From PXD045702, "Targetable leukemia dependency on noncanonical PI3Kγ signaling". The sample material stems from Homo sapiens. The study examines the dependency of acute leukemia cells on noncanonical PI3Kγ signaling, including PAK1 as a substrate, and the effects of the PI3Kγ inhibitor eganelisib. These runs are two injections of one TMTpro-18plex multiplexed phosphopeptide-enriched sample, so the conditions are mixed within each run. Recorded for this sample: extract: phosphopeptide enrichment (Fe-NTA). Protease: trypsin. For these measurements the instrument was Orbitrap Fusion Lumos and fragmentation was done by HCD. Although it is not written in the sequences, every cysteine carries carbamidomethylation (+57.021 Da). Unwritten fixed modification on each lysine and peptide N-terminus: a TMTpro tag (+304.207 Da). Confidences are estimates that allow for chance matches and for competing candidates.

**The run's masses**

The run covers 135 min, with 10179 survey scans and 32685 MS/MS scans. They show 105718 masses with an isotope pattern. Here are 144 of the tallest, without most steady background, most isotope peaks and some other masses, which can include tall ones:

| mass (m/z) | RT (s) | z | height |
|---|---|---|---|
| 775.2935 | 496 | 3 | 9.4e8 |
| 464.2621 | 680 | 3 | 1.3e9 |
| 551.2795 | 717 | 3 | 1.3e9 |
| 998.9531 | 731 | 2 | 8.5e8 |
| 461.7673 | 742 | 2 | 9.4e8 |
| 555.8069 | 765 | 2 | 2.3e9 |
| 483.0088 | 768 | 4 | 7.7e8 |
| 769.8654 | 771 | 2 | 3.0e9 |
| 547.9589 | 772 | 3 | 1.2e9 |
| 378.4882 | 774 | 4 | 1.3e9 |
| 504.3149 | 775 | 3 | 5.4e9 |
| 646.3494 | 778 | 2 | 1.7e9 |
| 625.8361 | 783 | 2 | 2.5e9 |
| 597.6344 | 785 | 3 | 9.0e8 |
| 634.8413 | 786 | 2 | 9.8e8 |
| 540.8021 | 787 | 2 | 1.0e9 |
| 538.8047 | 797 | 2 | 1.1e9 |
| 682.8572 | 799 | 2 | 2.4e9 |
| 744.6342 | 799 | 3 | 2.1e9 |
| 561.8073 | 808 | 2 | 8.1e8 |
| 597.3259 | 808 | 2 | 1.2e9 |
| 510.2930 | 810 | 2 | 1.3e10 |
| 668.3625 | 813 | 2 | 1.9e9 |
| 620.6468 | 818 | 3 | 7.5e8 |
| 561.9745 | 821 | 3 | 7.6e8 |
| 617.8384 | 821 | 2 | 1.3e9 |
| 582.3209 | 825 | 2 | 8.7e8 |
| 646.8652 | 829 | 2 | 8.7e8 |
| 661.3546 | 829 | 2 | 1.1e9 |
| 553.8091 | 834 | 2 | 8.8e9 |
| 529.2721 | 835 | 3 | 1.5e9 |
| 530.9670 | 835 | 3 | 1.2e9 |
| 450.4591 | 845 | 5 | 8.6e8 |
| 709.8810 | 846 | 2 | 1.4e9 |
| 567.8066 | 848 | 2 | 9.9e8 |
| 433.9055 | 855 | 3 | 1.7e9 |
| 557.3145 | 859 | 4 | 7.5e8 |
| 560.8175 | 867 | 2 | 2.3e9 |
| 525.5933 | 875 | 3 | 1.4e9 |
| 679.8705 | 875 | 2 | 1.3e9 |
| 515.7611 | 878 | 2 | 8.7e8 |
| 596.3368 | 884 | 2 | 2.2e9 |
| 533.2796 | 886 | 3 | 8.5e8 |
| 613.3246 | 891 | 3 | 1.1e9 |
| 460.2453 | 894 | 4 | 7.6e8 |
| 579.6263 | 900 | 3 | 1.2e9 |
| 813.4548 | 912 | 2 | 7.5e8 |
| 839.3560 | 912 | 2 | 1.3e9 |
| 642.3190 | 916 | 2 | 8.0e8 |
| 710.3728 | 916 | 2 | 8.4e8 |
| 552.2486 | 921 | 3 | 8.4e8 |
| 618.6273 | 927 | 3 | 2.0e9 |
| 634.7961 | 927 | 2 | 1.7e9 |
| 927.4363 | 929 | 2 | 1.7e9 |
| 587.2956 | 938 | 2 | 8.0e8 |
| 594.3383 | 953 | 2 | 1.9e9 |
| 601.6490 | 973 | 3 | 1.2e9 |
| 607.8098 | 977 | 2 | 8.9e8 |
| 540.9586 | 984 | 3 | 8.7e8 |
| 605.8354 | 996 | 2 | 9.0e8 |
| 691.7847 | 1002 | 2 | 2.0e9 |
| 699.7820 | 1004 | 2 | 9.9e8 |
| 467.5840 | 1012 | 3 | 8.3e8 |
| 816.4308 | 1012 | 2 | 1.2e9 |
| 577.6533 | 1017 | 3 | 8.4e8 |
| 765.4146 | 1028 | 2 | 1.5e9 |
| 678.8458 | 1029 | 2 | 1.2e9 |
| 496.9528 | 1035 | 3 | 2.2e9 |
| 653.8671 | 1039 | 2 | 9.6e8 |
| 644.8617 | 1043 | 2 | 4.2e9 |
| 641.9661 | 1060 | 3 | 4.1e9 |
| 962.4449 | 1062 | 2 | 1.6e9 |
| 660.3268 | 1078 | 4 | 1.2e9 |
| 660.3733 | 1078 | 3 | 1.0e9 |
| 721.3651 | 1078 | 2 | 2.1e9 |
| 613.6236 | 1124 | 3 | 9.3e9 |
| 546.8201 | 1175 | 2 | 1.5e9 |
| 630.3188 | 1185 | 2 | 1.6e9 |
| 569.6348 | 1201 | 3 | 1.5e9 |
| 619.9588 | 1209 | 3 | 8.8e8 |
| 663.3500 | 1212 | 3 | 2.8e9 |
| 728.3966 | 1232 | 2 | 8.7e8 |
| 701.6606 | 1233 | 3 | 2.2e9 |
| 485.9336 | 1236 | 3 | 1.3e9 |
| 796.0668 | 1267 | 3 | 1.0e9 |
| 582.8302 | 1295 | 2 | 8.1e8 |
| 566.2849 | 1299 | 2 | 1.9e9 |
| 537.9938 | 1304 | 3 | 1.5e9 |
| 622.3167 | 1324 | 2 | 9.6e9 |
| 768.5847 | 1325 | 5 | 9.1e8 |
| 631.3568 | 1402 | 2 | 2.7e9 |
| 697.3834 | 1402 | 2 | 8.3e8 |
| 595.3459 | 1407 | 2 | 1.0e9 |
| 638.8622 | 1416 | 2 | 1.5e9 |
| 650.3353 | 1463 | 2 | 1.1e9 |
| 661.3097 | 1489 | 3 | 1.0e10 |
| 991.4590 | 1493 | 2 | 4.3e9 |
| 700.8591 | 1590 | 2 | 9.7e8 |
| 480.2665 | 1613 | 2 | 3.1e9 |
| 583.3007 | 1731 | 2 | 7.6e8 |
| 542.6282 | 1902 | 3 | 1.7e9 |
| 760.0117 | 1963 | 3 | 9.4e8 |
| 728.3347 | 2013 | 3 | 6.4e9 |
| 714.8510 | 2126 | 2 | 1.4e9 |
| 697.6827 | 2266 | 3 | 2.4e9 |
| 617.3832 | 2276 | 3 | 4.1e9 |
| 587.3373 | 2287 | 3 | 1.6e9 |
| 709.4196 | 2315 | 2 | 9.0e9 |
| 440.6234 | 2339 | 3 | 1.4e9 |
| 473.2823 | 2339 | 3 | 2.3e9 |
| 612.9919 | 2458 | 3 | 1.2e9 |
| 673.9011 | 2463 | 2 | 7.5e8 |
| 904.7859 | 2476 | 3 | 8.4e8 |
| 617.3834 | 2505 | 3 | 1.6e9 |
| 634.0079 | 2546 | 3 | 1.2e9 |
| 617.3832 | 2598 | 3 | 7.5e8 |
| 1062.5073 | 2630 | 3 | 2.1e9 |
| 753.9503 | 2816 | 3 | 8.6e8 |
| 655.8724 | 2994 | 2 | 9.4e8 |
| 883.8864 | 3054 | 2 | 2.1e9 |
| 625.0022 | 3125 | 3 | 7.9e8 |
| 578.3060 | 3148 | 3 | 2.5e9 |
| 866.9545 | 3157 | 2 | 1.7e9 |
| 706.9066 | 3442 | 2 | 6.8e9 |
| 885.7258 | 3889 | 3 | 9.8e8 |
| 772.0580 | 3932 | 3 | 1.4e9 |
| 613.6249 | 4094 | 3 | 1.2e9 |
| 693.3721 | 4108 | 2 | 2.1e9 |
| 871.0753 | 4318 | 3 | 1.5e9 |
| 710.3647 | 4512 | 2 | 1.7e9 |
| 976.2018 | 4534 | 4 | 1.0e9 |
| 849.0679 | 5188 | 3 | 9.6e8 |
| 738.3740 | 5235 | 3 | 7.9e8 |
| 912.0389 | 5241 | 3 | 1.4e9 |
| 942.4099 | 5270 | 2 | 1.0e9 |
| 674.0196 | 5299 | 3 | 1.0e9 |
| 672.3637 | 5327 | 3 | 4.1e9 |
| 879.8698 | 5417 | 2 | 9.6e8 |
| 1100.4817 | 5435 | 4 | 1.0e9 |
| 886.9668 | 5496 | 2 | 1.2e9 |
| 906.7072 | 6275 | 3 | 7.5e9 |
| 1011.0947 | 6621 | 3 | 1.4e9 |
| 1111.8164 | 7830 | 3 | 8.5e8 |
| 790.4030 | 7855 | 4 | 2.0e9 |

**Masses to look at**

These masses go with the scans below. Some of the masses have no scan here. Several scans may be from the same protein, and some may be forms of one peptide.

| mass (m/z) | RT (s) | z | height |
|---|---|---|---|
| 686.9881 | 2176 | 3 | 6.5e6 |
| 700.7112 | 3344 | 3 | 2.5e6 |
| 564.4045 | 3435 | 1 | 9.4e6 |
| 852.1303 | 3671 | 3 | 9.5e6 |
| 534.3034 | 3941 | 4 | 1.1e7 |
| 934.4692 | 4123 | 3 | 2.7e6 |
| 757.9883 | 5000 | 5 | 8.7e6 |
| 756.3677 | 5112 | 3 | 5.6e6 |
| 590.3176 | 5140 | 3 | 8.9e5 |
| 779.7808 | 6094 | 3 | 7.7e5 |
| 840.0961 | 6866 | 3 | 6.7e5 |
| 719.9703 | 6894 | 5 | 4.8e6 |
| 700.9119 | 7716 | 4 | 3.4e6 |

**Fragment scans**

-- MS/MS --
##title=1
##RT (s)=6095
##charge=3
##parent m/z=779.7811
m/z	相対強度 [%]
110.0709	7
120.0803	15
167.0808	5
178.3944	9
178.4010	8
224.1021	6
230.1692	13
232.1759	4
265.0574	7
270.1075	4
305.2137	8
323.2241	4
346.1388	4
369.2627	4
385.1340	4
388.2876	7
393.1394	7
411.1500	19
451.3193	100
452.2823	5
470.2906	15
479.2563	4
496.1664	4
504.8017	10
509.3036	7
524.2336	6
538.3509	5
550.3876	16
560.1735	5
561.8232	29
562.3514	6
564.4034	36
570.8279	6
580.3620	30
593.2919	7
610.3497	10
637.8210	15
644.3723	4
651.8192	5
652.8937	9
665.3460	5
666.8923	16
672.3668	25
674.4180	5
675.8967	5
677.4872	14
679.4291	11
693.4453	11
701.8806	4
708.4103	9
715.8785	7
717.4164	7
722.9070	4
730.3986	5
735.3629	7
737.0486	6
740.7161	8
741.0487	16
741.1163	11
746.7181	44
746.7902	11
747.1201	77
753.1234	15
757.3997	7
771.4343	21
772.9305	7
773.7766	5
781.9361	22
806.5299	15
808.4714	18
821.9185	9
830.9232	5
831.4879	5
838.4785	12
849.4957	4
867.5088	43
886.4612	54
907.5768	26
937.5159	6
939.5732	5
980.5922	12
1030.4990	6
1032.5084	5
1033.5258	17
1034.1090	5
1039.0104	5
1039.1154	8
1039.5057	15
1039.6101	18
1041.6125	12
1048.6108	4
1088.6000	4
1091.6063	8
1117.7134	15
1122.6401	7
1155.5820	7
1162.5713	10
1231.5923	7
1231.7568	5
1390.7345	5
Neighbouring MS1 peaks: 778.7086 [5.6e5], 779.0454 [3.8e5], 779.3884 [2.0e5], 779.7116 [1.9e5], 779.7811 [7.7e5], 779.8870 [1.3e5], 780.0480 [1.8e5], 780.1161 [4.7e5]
Likeliest peptide: KSDS(ph)NPLTEILK
Confidence: 99%
Other possibilities: none
Protein: Splicing factor 45 (RBM17, Q96I25)
Peaks accounted for: {"451.3193": "y1", "564.4034": "y2", "677.4872": "y3", "806.5299": "y4", "907.5768": "y5", "1117.7134": "y7", "1231.7568": "y8", "757.3997": "y10++", "369.2627": "b1++", "939.5732": "b3", "470.2906": "b3++", "715.8785": "b7++", "830.9232": "b9++", "708.4103": "y10-H3PO4++", "504.8017": "b4-H3PO4++", "1122.6401": "b5-H3PO4", "561.8232": "b5-H3PO4++", "610.3497": "b6-H3PO4++", "666.8923": "b7-H3PO4++", "717.4164": "b8-H3PO4++", "781.9361": "b9-H3PO4++", "821.9185": "b9-H2O++", "838.4785": "b10-H3PO4++", "747.1201": "p-H3PO4+++", "773.7766": "p-H2O+++", "305.2137": "intact tag"}

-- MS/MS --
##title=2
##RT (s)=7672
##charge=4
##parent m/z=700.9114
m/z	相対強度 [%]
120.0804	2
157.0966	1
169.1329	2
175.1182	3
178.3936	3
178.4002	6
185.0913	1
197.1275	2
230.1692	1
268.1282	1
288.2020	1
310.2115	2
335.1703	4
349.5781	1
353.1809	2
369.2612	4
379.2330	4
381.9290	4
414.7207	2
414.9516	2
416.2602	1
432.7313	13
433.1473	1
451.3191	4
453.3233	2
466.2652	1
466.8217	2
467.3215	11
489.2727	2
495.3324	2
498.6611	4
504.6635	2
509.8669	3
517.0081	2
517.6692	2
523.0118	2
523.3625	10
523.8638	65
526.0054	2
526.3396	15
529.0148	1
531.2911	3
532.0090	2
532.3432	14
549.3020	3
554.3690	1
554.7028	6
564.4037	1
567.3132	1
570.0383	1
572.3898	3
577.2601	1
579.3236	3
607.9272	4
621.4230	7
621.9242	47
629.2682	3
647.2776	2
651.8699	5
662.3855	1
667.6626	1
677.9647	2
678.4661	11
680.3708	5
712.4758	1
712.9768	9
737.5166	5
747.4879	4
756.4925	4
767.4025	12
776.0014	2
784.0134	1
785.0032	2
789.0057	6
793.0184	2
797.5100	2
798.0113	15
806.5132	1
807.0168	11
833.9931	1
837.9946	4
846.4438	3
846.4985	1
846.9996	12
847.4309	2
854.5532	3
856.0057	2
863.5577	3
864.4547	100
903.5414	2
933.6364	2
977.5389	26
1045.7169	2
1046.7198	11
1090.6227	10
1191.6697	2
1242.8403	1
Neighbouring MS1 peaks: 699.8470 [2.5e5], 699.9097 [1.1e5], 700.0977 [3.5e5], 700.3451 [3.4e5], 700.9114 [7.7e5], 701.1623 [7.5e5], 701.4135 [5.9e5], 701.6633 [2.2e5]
Likeliest peptide: KPVIPVLS(ph)STILPSTYQIR
Confidence: 90%
Other possibilities: KPVIPVLSS(ph)TILPSTYQIR [5%]
The doubt is over which residue is modified.
Protein: Phosphoinositide 3-kinase regulatory subunit 4 (PIK3R4, Q99570)
Fragments explained for the leading candidate: {"175.1182": "y1", "288.2020": "y2", "416.2602": "y3", "579.3236": "y4", "680.3708": "y5", "767.4025": "y6", "864.4547": "y7", "432.7313": "y7++", "977.5389": "y8", "489.2727": "y8++", "1090.6227": "y9", "1191.6697": "y10", "737.5166": "b1", "369.2612": "b1++", "933.6364": "b3", "467.3215": "b3++", "1046.7198": "b4", "523.8638": "b4++", "572.3898": "b5++", "1242.8403": "b6", "621.9242": "b6++", "678.4661": "b7++", "856.0057": "b10++", "846.4438": "y7-H2O", "847.4309": "y7-NH3", "712.9768": "b8-H3PO4++", "756.4925": "b9-H3PO4++", "807.0168": "b10-H3PO4++", "846.9996": "b10-H2O++", "863.5577": "b11-H3PO4++", "903.5414": "b11-H2O++", "157.0966": "int. PS-CO", "169.1329": "int. PV-CO", "185.0913": "int. PS", "197.1275": "int. PV", "310.2115": "int. PVI", "577.2601": "int. PSTYQ"}

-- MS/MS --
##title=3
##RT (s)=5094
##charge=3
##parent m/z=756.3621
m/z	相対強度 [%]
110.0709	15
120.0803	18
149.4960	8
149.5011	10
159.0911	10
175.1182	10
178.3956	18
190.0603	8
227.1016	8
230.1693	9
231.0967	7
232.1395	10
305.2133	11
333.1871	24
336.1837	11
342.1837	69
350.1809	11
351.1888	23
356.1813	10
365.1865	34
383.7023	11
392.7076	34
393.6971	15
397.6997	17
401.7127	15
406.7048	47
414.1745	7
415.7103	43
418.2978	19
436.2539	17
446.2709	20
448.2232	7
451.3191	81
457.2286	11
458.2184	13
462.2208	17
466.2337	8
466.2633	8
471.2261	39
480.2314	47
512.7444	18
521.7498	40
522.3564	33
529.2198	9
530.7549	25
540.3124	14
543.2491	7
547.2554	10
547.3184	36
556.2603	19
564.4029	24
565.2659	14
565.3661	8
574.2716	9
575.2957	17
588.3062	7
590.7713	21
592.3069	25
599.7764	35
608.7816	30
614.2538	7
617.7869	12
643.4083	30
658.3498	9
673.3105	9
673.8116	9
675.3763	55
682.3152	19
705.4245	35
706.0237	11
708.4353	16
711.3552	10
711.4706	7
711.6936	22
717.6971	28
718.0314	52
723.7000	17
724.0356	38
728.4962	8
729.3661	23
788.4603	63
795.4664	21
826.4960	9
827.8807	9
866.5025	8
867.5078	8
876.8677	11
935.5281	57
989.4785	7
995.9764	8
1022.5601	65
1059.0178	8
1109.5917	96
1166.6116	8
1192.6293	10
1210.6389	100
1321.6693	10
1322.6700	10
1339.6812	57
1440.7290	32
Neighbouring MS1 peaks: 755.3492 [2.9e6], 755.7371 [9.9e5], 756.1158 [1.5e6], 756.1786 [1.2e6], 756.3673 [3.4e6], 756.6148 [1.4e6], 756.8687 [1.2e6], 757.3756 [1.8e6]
Likeliest peptide: MS(ph)SHTETSSFLQTLTGR
Confidence: 65%
Other possibilities: MSS(ph)HTETSSFLQTLTGR [30%]
The doubt is over which residue is modified.
Protein: Dedicator of cytokinesis protein 7 (DOCK7, Q96N67)
Fragments explained for the leading candidate: {"175.1182": "y1", "232.1395": "y2", "333.1871": "y3", "446.2709": "y4", "547.3184": "y5", "675.3763": "y6", "788.4603": "y7", "935.5281": "y8", "1022.5601": "y9", "1109.5917": "y10", "1210.6389": "y11", "1339.6812": "y12", "1440.7290": "y13", "436.2539": "b1", "414.1745": "b4++", "529.2198": "b6++", "658.3498": "y6-NH3", "1192.6293": "y11-H2O", "1321.6693": "y12-H2O", "592.3069": "b3-H3PO4", "729.3661": "b4-H3PO4", "365.1865": "b4-H3PO4++", "415.7103": "b5-H3PO4++", "480.2314": "b6-H3PO4++", "530.7549": "b7-H3PO4++", "574.2716": "b8-H3PO4++", "614.2538": "b8-H2O++", "617.7869": "b9-H3PO4++", "723.7000": "p-H3PO4+++", "231.0967": "int. TE", "110.0709": "H immonium", "120.0803": "F immonium", "305.2133": "intact tag", "724.0356": "p-H3PO4+++ 13C", "1322.6700": "y12-H2O 13C"}

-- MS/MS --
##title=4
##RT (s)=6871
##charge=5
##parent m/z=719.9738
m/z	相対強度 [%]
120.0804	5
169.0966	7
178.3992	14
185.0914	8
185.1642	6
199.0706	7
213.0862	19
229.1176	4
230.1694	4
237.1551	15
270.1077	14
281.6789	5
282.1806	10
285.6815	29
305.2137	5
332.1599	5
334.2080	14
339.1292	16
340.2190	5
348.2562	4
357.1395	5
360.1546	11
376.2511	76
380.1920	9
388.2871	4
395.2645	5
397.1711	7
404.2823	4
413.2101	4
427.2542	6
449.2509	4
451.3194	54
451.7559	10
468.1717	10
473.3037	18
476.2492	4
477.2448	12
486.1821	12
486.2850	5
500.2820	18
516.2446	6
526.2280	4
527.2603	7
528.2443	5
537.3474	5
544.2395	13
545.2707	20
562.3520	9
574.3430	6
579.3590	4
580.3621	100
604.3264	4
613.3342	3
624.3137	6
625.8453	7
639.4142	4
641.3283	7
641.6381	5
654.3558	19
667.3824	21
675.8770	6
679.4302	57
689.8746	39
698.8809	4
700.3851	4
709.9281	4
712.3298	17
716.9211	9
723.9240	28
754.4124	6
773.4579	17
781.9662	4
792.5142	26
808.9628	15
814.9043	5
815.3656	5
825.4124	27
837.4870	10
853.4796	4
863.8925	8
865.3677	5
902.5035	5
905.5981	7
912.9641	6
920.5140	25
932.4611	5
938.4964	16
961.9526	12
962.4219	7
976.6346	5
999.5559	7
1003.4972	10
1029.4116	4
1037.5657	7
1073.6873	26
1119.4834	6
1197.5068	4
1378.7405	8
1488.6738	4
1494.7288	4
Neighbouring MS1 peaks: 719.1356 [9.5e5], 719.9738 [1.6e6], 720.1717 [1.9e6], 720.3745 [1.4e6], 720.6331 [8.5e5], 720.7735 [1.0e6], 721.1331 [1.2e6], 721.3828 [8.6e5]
Likeliest peptide: APPPPSS(ph)PPPGGAPDGSEPSPDFPALLVEK
Confidence: 65%
Other possibilities: APPPPS(ph)SPPPGGAPDGSEPSPDFPALLVEK [20%]
The doubt is over which residue is modified.
Protein: Phosphatidylinositol 3-kinase regulatory subunit beta (PIK3R2, O00459)
Fragments explained for the leading candidate: {"451.3194": "y1", "580.3621": "y2", "679.4302": "y3", "340.2190": "y3++", "792.5142": "y4", "905.5981": "y5", "976.6346": "y6", "1073.6873": "y7", "537.3474": "y7++", "716.9211": "y10++", "808.9628": "y12++", "376.2511": "b1", "473.3037": "b2", "1494.7288": "b13", "562.3520": "y2-H2O", "281.6789": "y2-H2O++", "920.5140": "b7-H3PO4", "348.2562": "a1", "270.1077": "int. PDG", "282.1806": "int. PAL", "357.1395": "int. PDGS", "360.1546": "int. PDF", "380.1920": "int. PPGGA", "395.2645": "int. PALL", "397.1711": "int. PSPD", "476.2492": "int. PPPPS", "477.2448": "int. PPPGGA", "486.1821": "int. PDGSE", "528.2443": "int. PDFPA", "544.2395": "int. PSPDF", "641.3283": "int. PDFPAL", "120.0804": "F immonium", "305.2137": "intact tag"}

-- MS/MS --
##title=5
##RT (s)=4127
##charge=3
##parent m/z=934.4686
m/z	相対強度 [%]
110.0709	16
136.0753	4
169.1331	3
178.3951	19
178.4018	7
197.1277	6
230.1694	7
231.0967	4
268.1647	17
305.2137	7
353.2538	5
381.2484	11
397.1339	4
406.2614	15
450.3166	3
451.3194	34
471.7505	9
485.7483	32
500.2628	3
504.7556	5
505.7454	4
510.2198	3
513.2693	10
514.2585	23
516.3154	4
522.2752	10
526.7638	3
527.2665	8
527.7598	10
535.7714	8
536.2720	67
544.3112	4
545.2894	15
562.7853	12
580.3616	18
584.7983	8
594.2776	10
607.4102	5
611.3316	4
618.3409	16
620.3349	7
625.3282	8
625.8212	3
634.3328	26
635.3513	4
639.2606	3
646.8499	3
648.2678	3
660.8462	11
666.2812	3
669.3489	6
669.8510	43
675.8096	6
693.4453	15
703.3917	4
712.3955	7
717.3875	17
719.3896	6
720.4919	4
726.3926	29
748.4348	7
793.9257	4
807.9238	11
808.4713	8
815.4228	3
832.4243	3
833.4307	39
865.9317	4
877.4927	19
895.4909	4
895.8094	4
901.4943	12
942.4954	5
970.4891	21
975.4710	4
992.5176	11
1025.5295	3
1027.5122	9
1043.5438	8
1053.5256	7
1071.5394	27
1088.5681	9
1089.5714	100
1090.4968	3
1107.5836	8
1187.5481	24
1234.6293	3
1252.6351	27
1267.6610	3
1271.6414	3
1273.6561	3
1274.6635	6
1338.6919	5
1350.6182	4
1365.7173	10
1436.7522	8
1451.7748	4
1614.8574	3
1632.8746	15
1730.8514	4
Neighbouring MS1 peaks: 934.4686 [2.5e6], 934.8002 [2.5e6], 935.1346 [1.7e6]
Likeliest peptide: TPDTNHTPVALYPDS(ph)DLEK
Confidence: 99%
Other possibilities: none
Protein: NF-kappa-B inhibitor beta (NFKBIB, Q15653)
Peaks accounted for: {"451.3194": "y1", "580.3616": "y2", "693.4453": "y3", "808.4713": "y4", "975.4710": "y5", "1090.4968": "y6", "1187.5481": "y7", "594.2776": "y7++", "1350.6182": "y8", "675.8096": "y8++", "1730.8514": "y12", "865.9317": "y12++", "406.2614": "b1", "618.3409": "b3", "719.3896": "b4", "833.4307": "b5", "970.4891": "b6", "485.7483": "b6++", "1071.5394": "b7", "536.2720": "b7++", "584.7983": "b8++", "1267.6610": "b9", "634.3328": "b9++", "1338.6919": "b10", "669.8510": "b10++", "1451.7748": "b11", "726.3926": "b11++", "807.9238": "b12++", "877.4927": "y5-H3PO4", "992.5176": "y6-H3PO4", "1089.5714": "y7-H3PO4", "545.2894": "y7-H3PO4++", "1252.6351": "y8-H3PO4", "1365.7173": "y9-H3PO4", "1436.7522": "y10-H3PO4", "1632.8746": "y12-H3PO4", "1043.5438": "y16-H3PO4++", "815.4228": "b5-H2O", "1053.5256": "b7-H2O", "527.2665": "b7-H2O++", "527.7598": "b7-NH3++", "625.3282": "b9-H2O++", "625.8212": "b9-NH3++", "660.8462": "b10-H2O++", "717.3875": "b11-H2O++", "942.4954": "a6", "169.1331": "int. PV-CO", "197.1277": "int. PV", "268.1647": "int. PVA", "381.2484": "int. PVAL", "544.3112": "int. PVALY", "666.2812": "int. PDTNHT", "110.0709": "H immonium", "136.0753": "Y immonium", "305.2137": "intact tag"}

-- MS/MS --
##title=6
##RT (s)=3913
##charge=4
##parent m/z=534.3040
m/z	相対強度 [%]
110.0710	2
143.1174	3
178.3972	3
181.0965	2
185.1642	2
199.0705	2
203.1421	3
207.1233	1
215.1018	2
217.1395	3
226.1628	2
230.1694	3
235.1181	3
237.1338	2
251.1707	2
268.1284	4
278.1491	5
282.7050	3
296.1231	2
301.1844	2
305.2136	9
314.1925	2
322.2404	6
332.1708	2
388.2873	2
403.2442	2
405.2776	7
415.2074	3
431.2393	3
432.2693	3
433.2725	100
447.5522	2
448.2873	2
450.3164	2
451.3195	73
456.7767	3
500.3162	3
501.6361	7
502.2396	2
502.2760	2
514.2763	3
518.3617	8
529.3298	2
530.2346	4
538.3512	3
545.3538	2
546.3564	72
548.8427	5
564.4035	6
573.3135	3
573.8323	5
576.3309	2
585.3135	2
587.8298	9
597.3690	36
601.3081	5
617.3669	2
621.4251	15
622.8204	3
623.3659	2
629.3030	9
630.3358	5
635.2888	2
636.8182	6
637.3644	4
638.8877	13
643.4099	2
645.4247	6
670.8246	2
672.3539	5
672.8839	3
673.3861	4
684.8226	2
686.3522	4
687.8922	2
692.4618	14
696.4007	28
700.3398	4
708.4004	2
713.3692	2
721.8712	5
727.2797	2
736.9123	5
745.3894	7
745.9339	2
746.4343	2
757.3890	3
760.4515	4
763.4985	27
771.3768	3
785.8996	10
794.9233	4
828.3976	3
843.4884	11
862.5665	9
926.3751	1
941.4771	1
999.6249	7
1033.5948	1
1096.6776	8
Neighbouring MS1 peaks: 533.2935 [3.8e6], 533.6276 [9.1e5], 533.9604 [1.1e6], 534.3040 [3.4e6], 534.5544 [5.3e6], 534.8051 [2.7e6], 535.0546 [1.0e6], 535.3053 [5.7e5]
Likeliest peptide: QIVDT(ph)PPHVAAGLK
Confidence: 99%
Other possibilities: none
Protein: Splicing factor 45 (RBM17, Q96I25)
Peaks accounted for: {"451.3195": "y1", "226.1628": "y1++", "564.4035": "y2", "282.7050": "y2++", "621.4251": "y3", "692.4618": "y4", "763.4985": "y5", "862.5665": "y6", "999.6249": "y7", "500.3162": "y7++", "1096.6776": "y8", "548.8427": "y8++", "597.3690": "y9++", "745.3894": "y11++", "794.9233": "y12++", "433.2725": "b1", "546.3564": "b2", "645.4247": "b3", "760.4515": "b4", "636.8182": "b8++", "686.3522": "b9++", "721.8712": "b10++", "757.3890": "b11++", "785.8996": "b12++", "638.8877": "y10-H3PO4++", "696.4007": "y11-H3PO4++", "745.9339": "y12-H3PO4++", "529.3298": "b2-NH3", "843.4884": "b5-H3PO4", "587.8298": "b8-H3PO4++", "637.3644": "b9-H3PO4++", "672.8839": "b10-H3PO4++", "708.4004": "b11-H3PO4++", "736.9123": "b12-H3PO4++", "405.2776": "a1", "518.3617": "a2", "207.1233": "int. PH-CO", "215.1018": "int. VD", "235.1181": "int. PH", "237.1338": "int. HV", "332.1708": "int. PPH", "431.2393": "int. PPHV", "502.2760": "int. PPHVA", "573.3135": "int. PPHVAA", "110.0710": "H immonium", "305.2136": "intact tag", "673.3861": "b10-H3PO4++ 13C", "746.4343": "y12-H3PO4++ 13C"}

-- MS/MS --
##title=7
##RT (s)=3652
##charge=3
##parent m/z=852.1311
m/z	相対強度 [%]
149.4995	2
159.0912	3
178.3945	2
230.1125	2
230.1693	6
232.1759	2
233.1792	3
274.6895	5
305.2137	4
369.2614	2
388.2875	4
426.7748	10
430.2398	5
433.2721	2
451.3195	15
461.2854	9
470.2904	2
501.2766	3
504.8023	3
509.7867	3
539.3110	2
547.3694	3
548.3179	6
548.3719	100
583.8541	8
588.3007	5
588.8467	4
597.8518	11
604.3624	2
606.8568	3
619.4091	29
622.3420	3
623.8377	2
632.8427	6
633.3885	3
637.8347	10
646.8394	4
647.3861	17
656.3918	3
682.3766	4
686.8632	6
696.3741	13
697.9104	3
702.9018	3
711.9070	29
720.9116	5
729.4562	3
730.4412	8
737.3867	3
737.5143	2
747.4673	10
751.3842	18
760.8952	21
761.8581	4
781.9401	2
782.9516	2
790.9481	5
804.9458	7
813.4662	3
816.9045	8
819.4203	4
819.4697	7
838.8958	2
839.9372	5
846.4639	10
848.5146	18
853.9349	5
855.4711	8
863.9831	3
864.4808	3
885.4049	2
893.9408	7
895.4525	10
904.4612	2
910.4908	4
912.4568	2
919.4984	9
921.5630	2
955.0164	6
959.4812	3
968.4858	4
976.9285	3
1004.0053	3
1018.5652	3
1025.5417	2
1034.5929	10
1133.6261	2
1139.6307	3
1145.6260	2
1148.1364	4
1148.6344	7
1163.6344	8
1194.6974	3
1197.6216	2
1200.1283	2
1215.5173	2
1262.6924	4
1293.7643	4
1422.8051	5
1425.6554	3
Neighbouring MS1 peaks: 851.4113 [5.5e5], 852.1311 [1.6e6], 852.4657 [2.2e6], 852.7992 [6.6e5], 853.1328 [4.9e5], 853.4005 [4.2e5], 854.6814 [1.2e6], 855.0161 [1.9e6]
Likeliest peptide: KDS(ph)SSVVEWTQAPK
Confidence: 75%
Other possibilities: KDSS(ph)SVVEWTQAPK [20%]
The doubt is over which residue is modified.
Protein: Isoform 2 of TBC1 domain family member 15 (TBC1D15, Q8TC07-2) (or a close relative)
Fragments explained for the leading candidate: {"451.3195": "y1", "548.3719": "y2", "274.6895": "y2++", "619.4091": "y3", "747.4673": "y4", "848.5146": "y5", "1034.5929": "y6", "1163.6344": "y7", "737.5143": "b1", "369.2614": "b1++", "426.7748": "b2++", "646.8394": "b6++", "696.3741": "b7++", "760.8952": "b8++", "853.9349": "b9++", "904.4612": "b10++", "968.4858": "b11++", "1004.0053": "b12++", "729.4562": "y4-H2O", "730.4412": "y4-NH3", "1145.6260": "y7-H2O", "921.5630": "b3-H3PO4", "461.2854": "b3-H3PO4++", "504.8023": "b4-H3PO4++", "548.3179": "b5-H3PO4++", "588.3007": "b5-H2O++", "1194.6974": "b6-H3PO4", "597.8518": "b6-H3PO4++", "637.8347": "b6-H2O++", "1293.7643": "b7-H3PO4", "647.3861": "b7-H3PO4++", "1422.8051": "b8-H3PO4", "711.9070": "b8-H3PO4++", "804.9458": "b9-H3PO4++", "855.4711": "b10-H3PO4++", "895.4525": "b10-H2O++", "919.4984": "b11-H3PO4++", "959.4812": "b11-H2O++", "955.0164": "b12-H3PO4++", "819.4697": "p-H3PO4+++", "230.1125": "int. TQ", "159.0912": "W immonium", "305.2137": "intact tag"}

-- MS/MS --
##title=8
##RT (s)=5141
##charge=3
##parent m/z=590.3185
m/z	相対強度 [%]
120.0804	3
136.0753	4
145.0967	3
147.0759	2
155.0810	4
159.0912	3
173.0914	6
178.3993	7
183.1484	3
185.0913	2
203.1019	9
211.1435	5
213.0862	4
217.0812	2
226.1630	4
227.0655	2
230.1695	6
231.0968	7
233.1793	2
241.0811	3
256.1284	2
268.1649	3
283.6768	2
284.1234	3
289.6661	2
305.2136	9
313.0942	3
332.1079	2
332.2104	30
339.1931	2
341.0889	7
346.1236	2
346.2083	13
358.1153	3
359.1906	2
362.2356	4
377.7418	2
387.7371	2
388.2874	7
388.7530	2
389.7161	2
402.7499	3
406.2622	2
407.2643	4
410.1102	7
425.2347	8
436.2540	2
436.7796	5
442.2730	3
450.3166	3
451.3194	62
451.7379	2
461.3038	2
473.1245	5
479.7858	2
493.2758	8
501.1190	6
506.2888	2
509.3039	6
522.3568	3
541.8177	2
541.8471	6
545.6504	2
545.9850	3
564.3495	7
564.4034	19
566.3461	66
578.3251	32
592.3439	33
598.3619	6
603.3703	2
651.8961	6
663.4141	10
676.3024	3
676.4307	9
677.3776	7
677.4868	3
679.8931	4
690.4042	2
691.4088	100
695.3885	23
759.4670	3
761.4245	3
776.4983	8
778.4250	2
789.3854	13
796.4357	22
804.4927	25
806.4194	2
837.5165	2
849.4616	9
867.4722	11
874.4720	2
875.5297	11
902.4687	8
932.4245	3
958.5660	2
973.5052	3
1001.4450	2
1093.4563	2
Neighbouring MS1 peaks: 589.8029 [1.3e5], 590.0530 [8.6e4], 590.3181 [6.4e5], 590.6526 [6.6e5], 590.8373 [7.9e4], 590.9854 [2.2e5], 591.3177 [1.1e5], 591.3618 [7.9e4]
Likeliest peptide: GFS(ph)LLATEDK
Confidence: 99%
Other possibilities: none
Protein: Poly [ADP-ribose] polymerase 1 (PARP1, P09874)
Peaks accounted for: {"451.3194": "y1", "226.1630": "y1++", "566.3461": "y2", "283.6768": "y2++", "695.3885": "y3", "796.4357": "y4", "867.4722": "y5", "362.2356": "b1", "509.3039": "b2", "676.3024": "b3", "789.3854": "b4", "902.4687": "b5", "973.5052": "b6", "677.3776": "y3-H2O", "339.1931": "y3-H2O++", "778.4250": "y4-H2O", "389.7161": "y4-H2O++", "849.4616": "y5-H2O", "425.2347": "y5-H2O++", "578.3251": "b3-H3PO4", "691.4088": "b4-H3PO4", "804.4927": "b5-H3PO4", "875.5297": "b6-H3PO4", "874.4720": "a5", "145.0967": "int. AT-CO", "155.0810": "int. AT-H2O", "173.0914": "int. AT", "203.1019": "int. TE-CO", "213.0862": "int. TE-H2O", "231.0968": "int. TE", "346.1236": "int. TED", "120.0804": "F immonium", "305.2136": "intact tag"}

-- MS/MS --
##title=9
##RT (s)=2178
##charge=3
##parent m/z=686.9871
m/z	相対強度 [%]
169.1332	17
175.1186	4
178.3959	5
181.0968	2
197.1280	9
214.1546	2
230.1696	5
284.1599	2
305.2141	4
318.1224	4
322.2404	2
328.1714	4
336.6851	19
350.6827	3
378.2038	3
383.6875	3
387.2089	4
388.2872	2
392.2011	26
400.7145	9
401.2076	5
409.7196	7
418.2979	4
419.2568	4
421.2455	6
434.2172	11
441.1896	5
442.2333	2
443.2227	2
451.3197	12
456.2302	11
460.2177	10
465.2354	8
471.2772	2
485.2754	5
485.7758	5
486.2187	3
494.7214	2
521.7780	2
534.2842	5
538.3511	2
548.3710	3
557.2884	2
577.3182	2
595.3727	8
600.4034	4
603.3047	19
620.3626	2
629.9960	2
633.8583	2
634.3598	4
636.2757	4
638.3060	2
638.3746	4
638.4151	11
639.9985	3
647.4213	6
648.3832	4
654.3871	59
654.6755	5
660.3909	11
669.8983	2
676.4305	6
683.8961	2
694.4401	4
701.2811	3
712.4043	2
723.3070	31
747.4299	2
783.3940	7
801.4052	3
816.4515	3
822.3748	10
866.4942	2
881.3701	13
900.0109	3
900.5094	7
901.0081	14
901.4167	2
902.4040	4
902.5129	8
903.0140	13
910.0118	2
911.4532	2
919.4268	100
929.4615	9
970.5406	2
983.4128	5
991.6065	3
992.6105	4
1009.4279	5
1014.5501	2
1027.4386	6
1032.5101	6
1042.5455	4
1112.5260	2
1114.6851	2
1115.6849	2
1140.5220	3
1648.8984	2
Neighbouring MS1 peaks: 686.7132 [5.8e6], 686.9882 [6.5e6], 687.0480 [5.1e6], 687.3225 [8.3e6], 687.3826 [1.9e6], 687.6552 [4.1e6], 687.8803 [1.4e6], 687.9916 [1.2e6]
Likeliest peptide: NDS(ph)PTQIPVSSDVCR
Confidence: 99%
Other possibilities: none
Protein: Isoform 2 of TBC1 domain family member 15 (TBC1D15, Q8TC07-2) (or a close relative)
Peaks accounted for: {"175.1186": "y1", "434.2172": "y3", "636.2757": "y5", "723.3070": "y6", "822.3748": "y7", "919.4268": "y8", "460.2177": "y8++", "1032.5101": "y9", "419.2568": "b1", "534.2842": "b2", "701.2811": "b3", "1027.4386": "b6", "1140.5220": "b7", "318.1224": "y2-NH3", "901.4167": "y8-H2O", "902.4040": "y8-NH3", "603.3047": "b3-H3PO4", "801.4052": "b5-H3PO4", "881.3701": "b5-H2O", "929.4615": "b6-H3PO4", "1009.4279": "b6-H2O", "1042.5455": "b7-H3PO4", "1112.5260": "a7", "284.1599": "int. PVS", "486.2187": "int. PVSSD", "305.2141": "intact tag"}

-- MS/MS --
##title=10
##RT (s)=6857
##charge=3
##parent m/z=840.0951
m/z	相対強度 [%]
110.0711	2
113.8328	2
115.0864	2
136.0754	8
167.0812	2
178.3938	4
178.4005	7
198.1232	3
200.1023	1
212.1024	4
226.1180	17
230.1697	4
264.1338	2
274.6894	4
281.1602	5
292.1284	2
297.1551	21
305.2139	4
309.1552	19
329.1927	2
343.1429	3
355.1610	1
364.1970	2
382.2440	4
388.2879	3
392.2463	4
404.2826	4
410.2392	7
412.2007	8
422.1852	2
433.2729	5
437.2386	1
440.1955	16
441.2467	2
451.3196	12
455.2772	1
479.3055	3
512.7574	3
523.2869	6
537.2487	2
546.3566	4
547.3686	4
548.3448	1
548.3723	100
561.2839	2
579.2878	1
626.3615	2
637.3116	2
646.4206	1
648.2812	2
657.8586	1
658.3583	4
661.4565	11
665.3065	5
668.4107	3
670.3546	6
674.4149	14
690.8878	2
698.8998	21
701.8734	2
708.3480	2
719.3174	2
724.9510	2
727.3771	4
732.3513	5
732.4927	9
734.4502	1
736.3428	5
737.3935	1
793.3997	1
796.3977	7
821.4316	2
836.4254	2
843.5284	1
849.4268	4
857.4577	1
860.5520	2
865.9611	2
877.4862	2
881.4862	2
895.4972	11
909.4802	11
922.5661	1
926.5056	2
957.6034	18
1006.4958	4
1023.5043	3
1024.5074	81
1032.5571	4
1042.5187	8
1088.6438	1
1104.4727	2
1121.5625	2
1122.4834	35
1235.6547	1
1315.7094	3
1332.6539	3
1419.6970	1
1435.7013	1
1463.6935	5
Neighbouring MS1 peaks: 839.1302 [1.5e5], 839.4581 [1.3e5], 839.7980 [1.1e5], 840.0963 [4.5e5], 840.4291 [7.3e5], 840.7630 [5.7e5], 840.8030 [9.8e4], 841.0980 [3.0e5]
Likeliest peptide: SMFGS(ph)LDPPNMPQALPK
Confidence: 99%
Other possibilities: none
Protein: Phosphoinositide 3-kinase regulatory subunit 4 (PIK3R4, Q99570)
Peaks accounted for: {"451.3196": "y1", "548.3723": "y2", "274.6894": "y2++", "661.4565": "y3", "732.4927": "y4", "860.5520": "y5", "957.6034": "y6", "479.3055": "y6++", "1088.6438": "y7", "698.8998": "y10++", "392.2463": "b1", "523.2869": "b2", "670.3546": "b3", "727.3771": "b4", "1122.4834": "b7", "843.5284": "y5-NH3", "796.3977": "b5-H3PO4", "909.4802": "b6-H3PO4", "1024.5074": "b7-H3PO4", "1104.4727": "b7-H2O", "1121.5625": "b8-H3PO4", "1332.6539": "b10-H3PO4", "1463.6935": "b11-H3PO4", "198.1232": "int. PQ-CO", "200.1023": "int. QA", "212.1024": "int. PN", "226.1180": "int. PQ", "297.1551": "int. PQA", "309.1552": "int. PPN", "343.1429": "int. PNM", "410.2392": "int. PQAL", "440.1955": "int. PPNM", "537.2487": "int. PPNMP", "665.3065": "int. PPNMPQ", "305.2139": "intact tag"}

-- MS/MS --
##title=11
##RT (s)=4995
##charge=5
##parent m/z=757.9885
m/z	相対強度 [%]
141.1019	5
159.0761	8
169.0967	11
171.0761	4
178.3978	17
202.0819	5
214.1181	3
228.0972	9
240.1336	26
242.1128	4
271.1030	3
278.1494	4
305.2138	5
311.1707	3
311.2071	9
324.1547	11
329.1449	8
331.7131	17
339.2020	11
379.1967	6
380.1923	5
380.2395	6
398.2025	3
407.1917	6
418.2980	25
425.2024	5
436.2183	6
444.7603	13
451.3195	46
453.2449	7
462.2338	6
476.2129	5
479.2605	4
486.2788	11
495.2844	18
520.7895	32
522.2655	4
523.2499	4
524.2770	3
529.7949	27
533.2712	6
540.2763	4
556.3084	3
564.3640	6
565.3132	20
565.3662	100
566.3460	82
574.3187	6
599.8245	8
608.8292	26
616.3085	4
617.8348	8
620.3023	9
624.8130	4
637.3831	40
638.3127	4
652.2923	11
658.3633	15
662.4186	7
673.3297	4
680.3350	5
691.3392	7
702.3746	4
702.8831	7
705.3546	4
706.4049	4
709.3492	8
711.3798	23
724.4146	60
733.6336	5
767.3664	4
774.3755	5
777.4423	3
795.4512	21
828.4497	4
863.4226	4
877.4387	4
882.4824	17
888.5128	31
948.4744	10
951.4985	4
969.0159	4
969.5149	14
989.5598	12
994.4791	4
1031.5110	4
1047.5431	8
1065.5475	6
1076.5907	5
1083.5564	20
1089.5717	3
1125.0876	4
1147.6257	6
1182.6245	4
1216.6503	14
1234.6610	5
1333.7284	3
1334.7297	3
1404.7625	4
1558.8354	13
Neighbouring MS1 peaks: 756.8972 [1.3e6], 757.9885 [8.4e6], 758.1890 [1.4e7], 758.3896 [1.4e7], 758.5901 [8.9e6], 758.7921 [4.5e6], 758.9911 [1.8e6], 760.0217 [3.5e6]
Likeliest peptide: IFPPETSASVAAT(ph)PPPSTASAPAAVNSSASADK
Confidence: 95%
Other possibilities: none
Protein: Poly [ADP-ribose] polymerase 1 (PARP1, P09874)
Peaks accounted for: {"451.3195": "y1", "566.3460": "y2", "637.3831": "y3", "724.4146": "y4", "795.4512": "y5", "882.4824": "y6", "969.5149": "y7", "1083.5564": "y8", "1182.6245": "y9", "711.3798": "y12++", "1065.5475": "y20++", "418.2980": "b1", "565.3662": "b2", "662.4186": "b3", "888.5128": "b5", "989.5598": "b6", "1076.5907": "b7", "1147.6257": "b8", "1234.6610": "b9", "1333.7284": "b10", "1404.7625": "b11", "706.4049": "y4-H2O", "777.4423": "y5-H2O", "951.4985": "y7-H2O", "702.3746": "y12-H2O++", "1216.6503": "b9-H2O", "1558.8354": "b13-H3PO4", "141.1019": "int. AP-CO", "159.0761": "int. SA", "169.0967": "int. AP", "202.0819": "int. NS", "214.1181": "int. VN", "240.1336": "int. APA", "311.1707": "int. APAA", "324.1547": "int. PPE", "339.2020": "int. PAAV", "379.1967": "int. PPPS", "425.2024": "int. PPET", "453.2449": "int. PAAVN", "540.2763": "int. PAAVNS", "305.2138": "intact tag", "1334.7297": "b10 13C"}

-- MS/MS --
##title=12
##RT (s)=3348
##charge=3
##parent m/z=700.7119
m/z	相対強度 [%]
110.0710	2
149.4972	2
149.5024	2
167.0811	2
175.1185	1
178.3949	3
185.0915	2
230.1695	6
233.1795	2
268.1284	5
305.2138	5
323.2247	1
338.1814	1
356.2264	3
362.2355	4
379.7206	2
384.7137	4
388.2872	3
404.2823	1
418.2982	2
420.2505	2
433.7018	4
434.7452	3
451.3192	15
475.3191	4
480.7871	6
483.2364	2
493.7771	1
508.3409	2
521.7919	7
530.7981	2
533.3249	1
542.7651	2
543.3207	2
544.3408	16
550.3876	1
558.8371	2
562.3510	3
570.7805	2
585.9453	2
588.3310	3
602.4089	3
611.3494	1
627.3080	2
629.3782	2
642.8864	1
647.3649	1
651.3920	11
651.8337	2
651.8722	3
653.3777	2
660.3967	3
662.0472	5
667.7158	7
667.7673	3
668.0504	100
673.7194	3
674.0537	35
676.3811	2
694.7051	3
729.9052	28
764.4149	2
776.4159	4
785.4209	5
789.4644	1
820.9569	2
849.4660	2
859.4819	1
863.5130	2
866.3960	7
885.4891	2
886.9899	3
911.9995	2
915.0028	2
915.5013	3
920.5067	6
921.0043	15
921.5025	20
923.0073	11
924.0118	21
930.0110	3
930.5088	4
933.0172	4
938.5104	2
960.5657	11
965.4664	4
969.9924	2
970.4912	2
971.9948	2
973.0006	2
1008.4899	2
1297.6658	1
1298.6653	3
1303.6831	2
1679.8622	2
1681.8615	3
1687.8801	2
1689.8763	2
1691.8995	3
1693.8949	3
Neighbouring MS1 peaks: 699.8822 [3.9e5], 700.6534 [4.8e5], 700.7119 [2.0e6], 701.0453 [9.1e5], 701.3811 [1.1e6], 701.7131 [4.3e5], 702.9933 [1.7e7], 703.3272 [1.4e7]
Likeliest peptide: GIS(ph)PMNRPPLSDK
Confidence: 99%
Other possibilities: none
Protein: UAP56-interacting factor (FYTTD1, Q96QD9)
Peaks accounted for: {"451.3192": "y1", "653.3777": "y3", "863.5130": "y5", "960.5657": "y6", "480.7871": "y6++", "558.8371": "y7++", "729.9052": "y10++", "362.2355": "b1", "475.3191": "b2", "570.7805": "b7++", "764.4149": "y11-H3PO4++", "820.9569": "y12-H3PO4++", "544.3408": "b3-H3PO4", "521.7919": "b7-H3PO4++", "776.4159": "b12-H3PO4++", "668.0504": "p-H3PO4+++", "694.7051": "p-H2O+++", "305.2138": "intact tag"}

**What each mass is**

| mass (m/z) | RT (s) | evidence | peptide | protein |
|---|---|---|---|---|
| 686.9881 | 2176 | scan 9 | NDS(ph)PTQIPVSSDVCR | TBC1D15 (or a close relative) |
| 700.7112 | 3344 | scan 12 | GIS(ph)PMNRPPLSDK | FYTTD1 |
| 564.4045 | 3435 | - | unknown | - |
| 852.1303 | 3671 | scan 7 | KDS(ph)SSVVEWTQAPK (site uncertain) | TBC1D15 (or a close relative) |
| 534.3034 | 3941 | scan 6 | QIVDT(ph)PPHVAAGLK | RBM17 |
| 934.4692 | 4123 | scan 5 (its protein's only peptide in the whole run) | TPDTNHTPVALYPDS(ph)DLEK | NFKBIB (rests on one peptide) |
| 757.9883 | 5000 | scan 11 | IFPPETSASVAAT(ph)PPPSTASAPAAVNSSASADK | PARP1 |
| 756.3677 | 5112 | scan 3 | MS(ph)SHTETSSFLQTLTGR (site uncertain) | DOCK7 |
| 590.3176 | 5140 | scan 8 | GFS(ph)LLATEDK | PARP1 |
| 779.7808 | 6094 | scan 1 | KSDS(ph)NPLTEILK | RBM17 |
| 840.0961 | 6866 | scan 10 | SMFGS(ph)LDPPNMPQALPK | PIK3R4 |
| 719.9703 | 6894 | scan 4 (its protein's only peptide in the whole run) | APPPPSS(ph)PPPGGAPDGSEPSPDFPALLVEK (site uncertain) | PIK3R2 (rests on one peptide) |
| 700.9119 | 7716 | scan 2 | KPVIPVLS(ph)STILPSTYQIR (site uncertain) | PIK3R4 |

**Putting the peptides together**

- Scans 1 and 6: 2 peptides of Splicing factor 45 (RBM17, Q96I25). These scans cover residues 67-80 and 290-301 of its 401 residues.
- Scans 2 and 10: 2 peptides of Phosphoinositide 3-kinase regulatory subunit 4 (PIK3R4, Q99570). These scans cover residues 861-877 and 918-936 of its 1358 residues.
- Scans 7 and 9: 2 peptides of Isoform 2 of TBC1 domain family member 15 (TBC1D15, Q8TC07-2). These scans cover residues 68-81 and 656-670 of its 674 residues. Each could also come from a close relative.
- Scans 8 and 11: 2 peptides of Poly [ADP-ribose] polymerase 1 (PARP1, P09874). These scans cover residues 183-192 and 356-388 of its 1014 residues.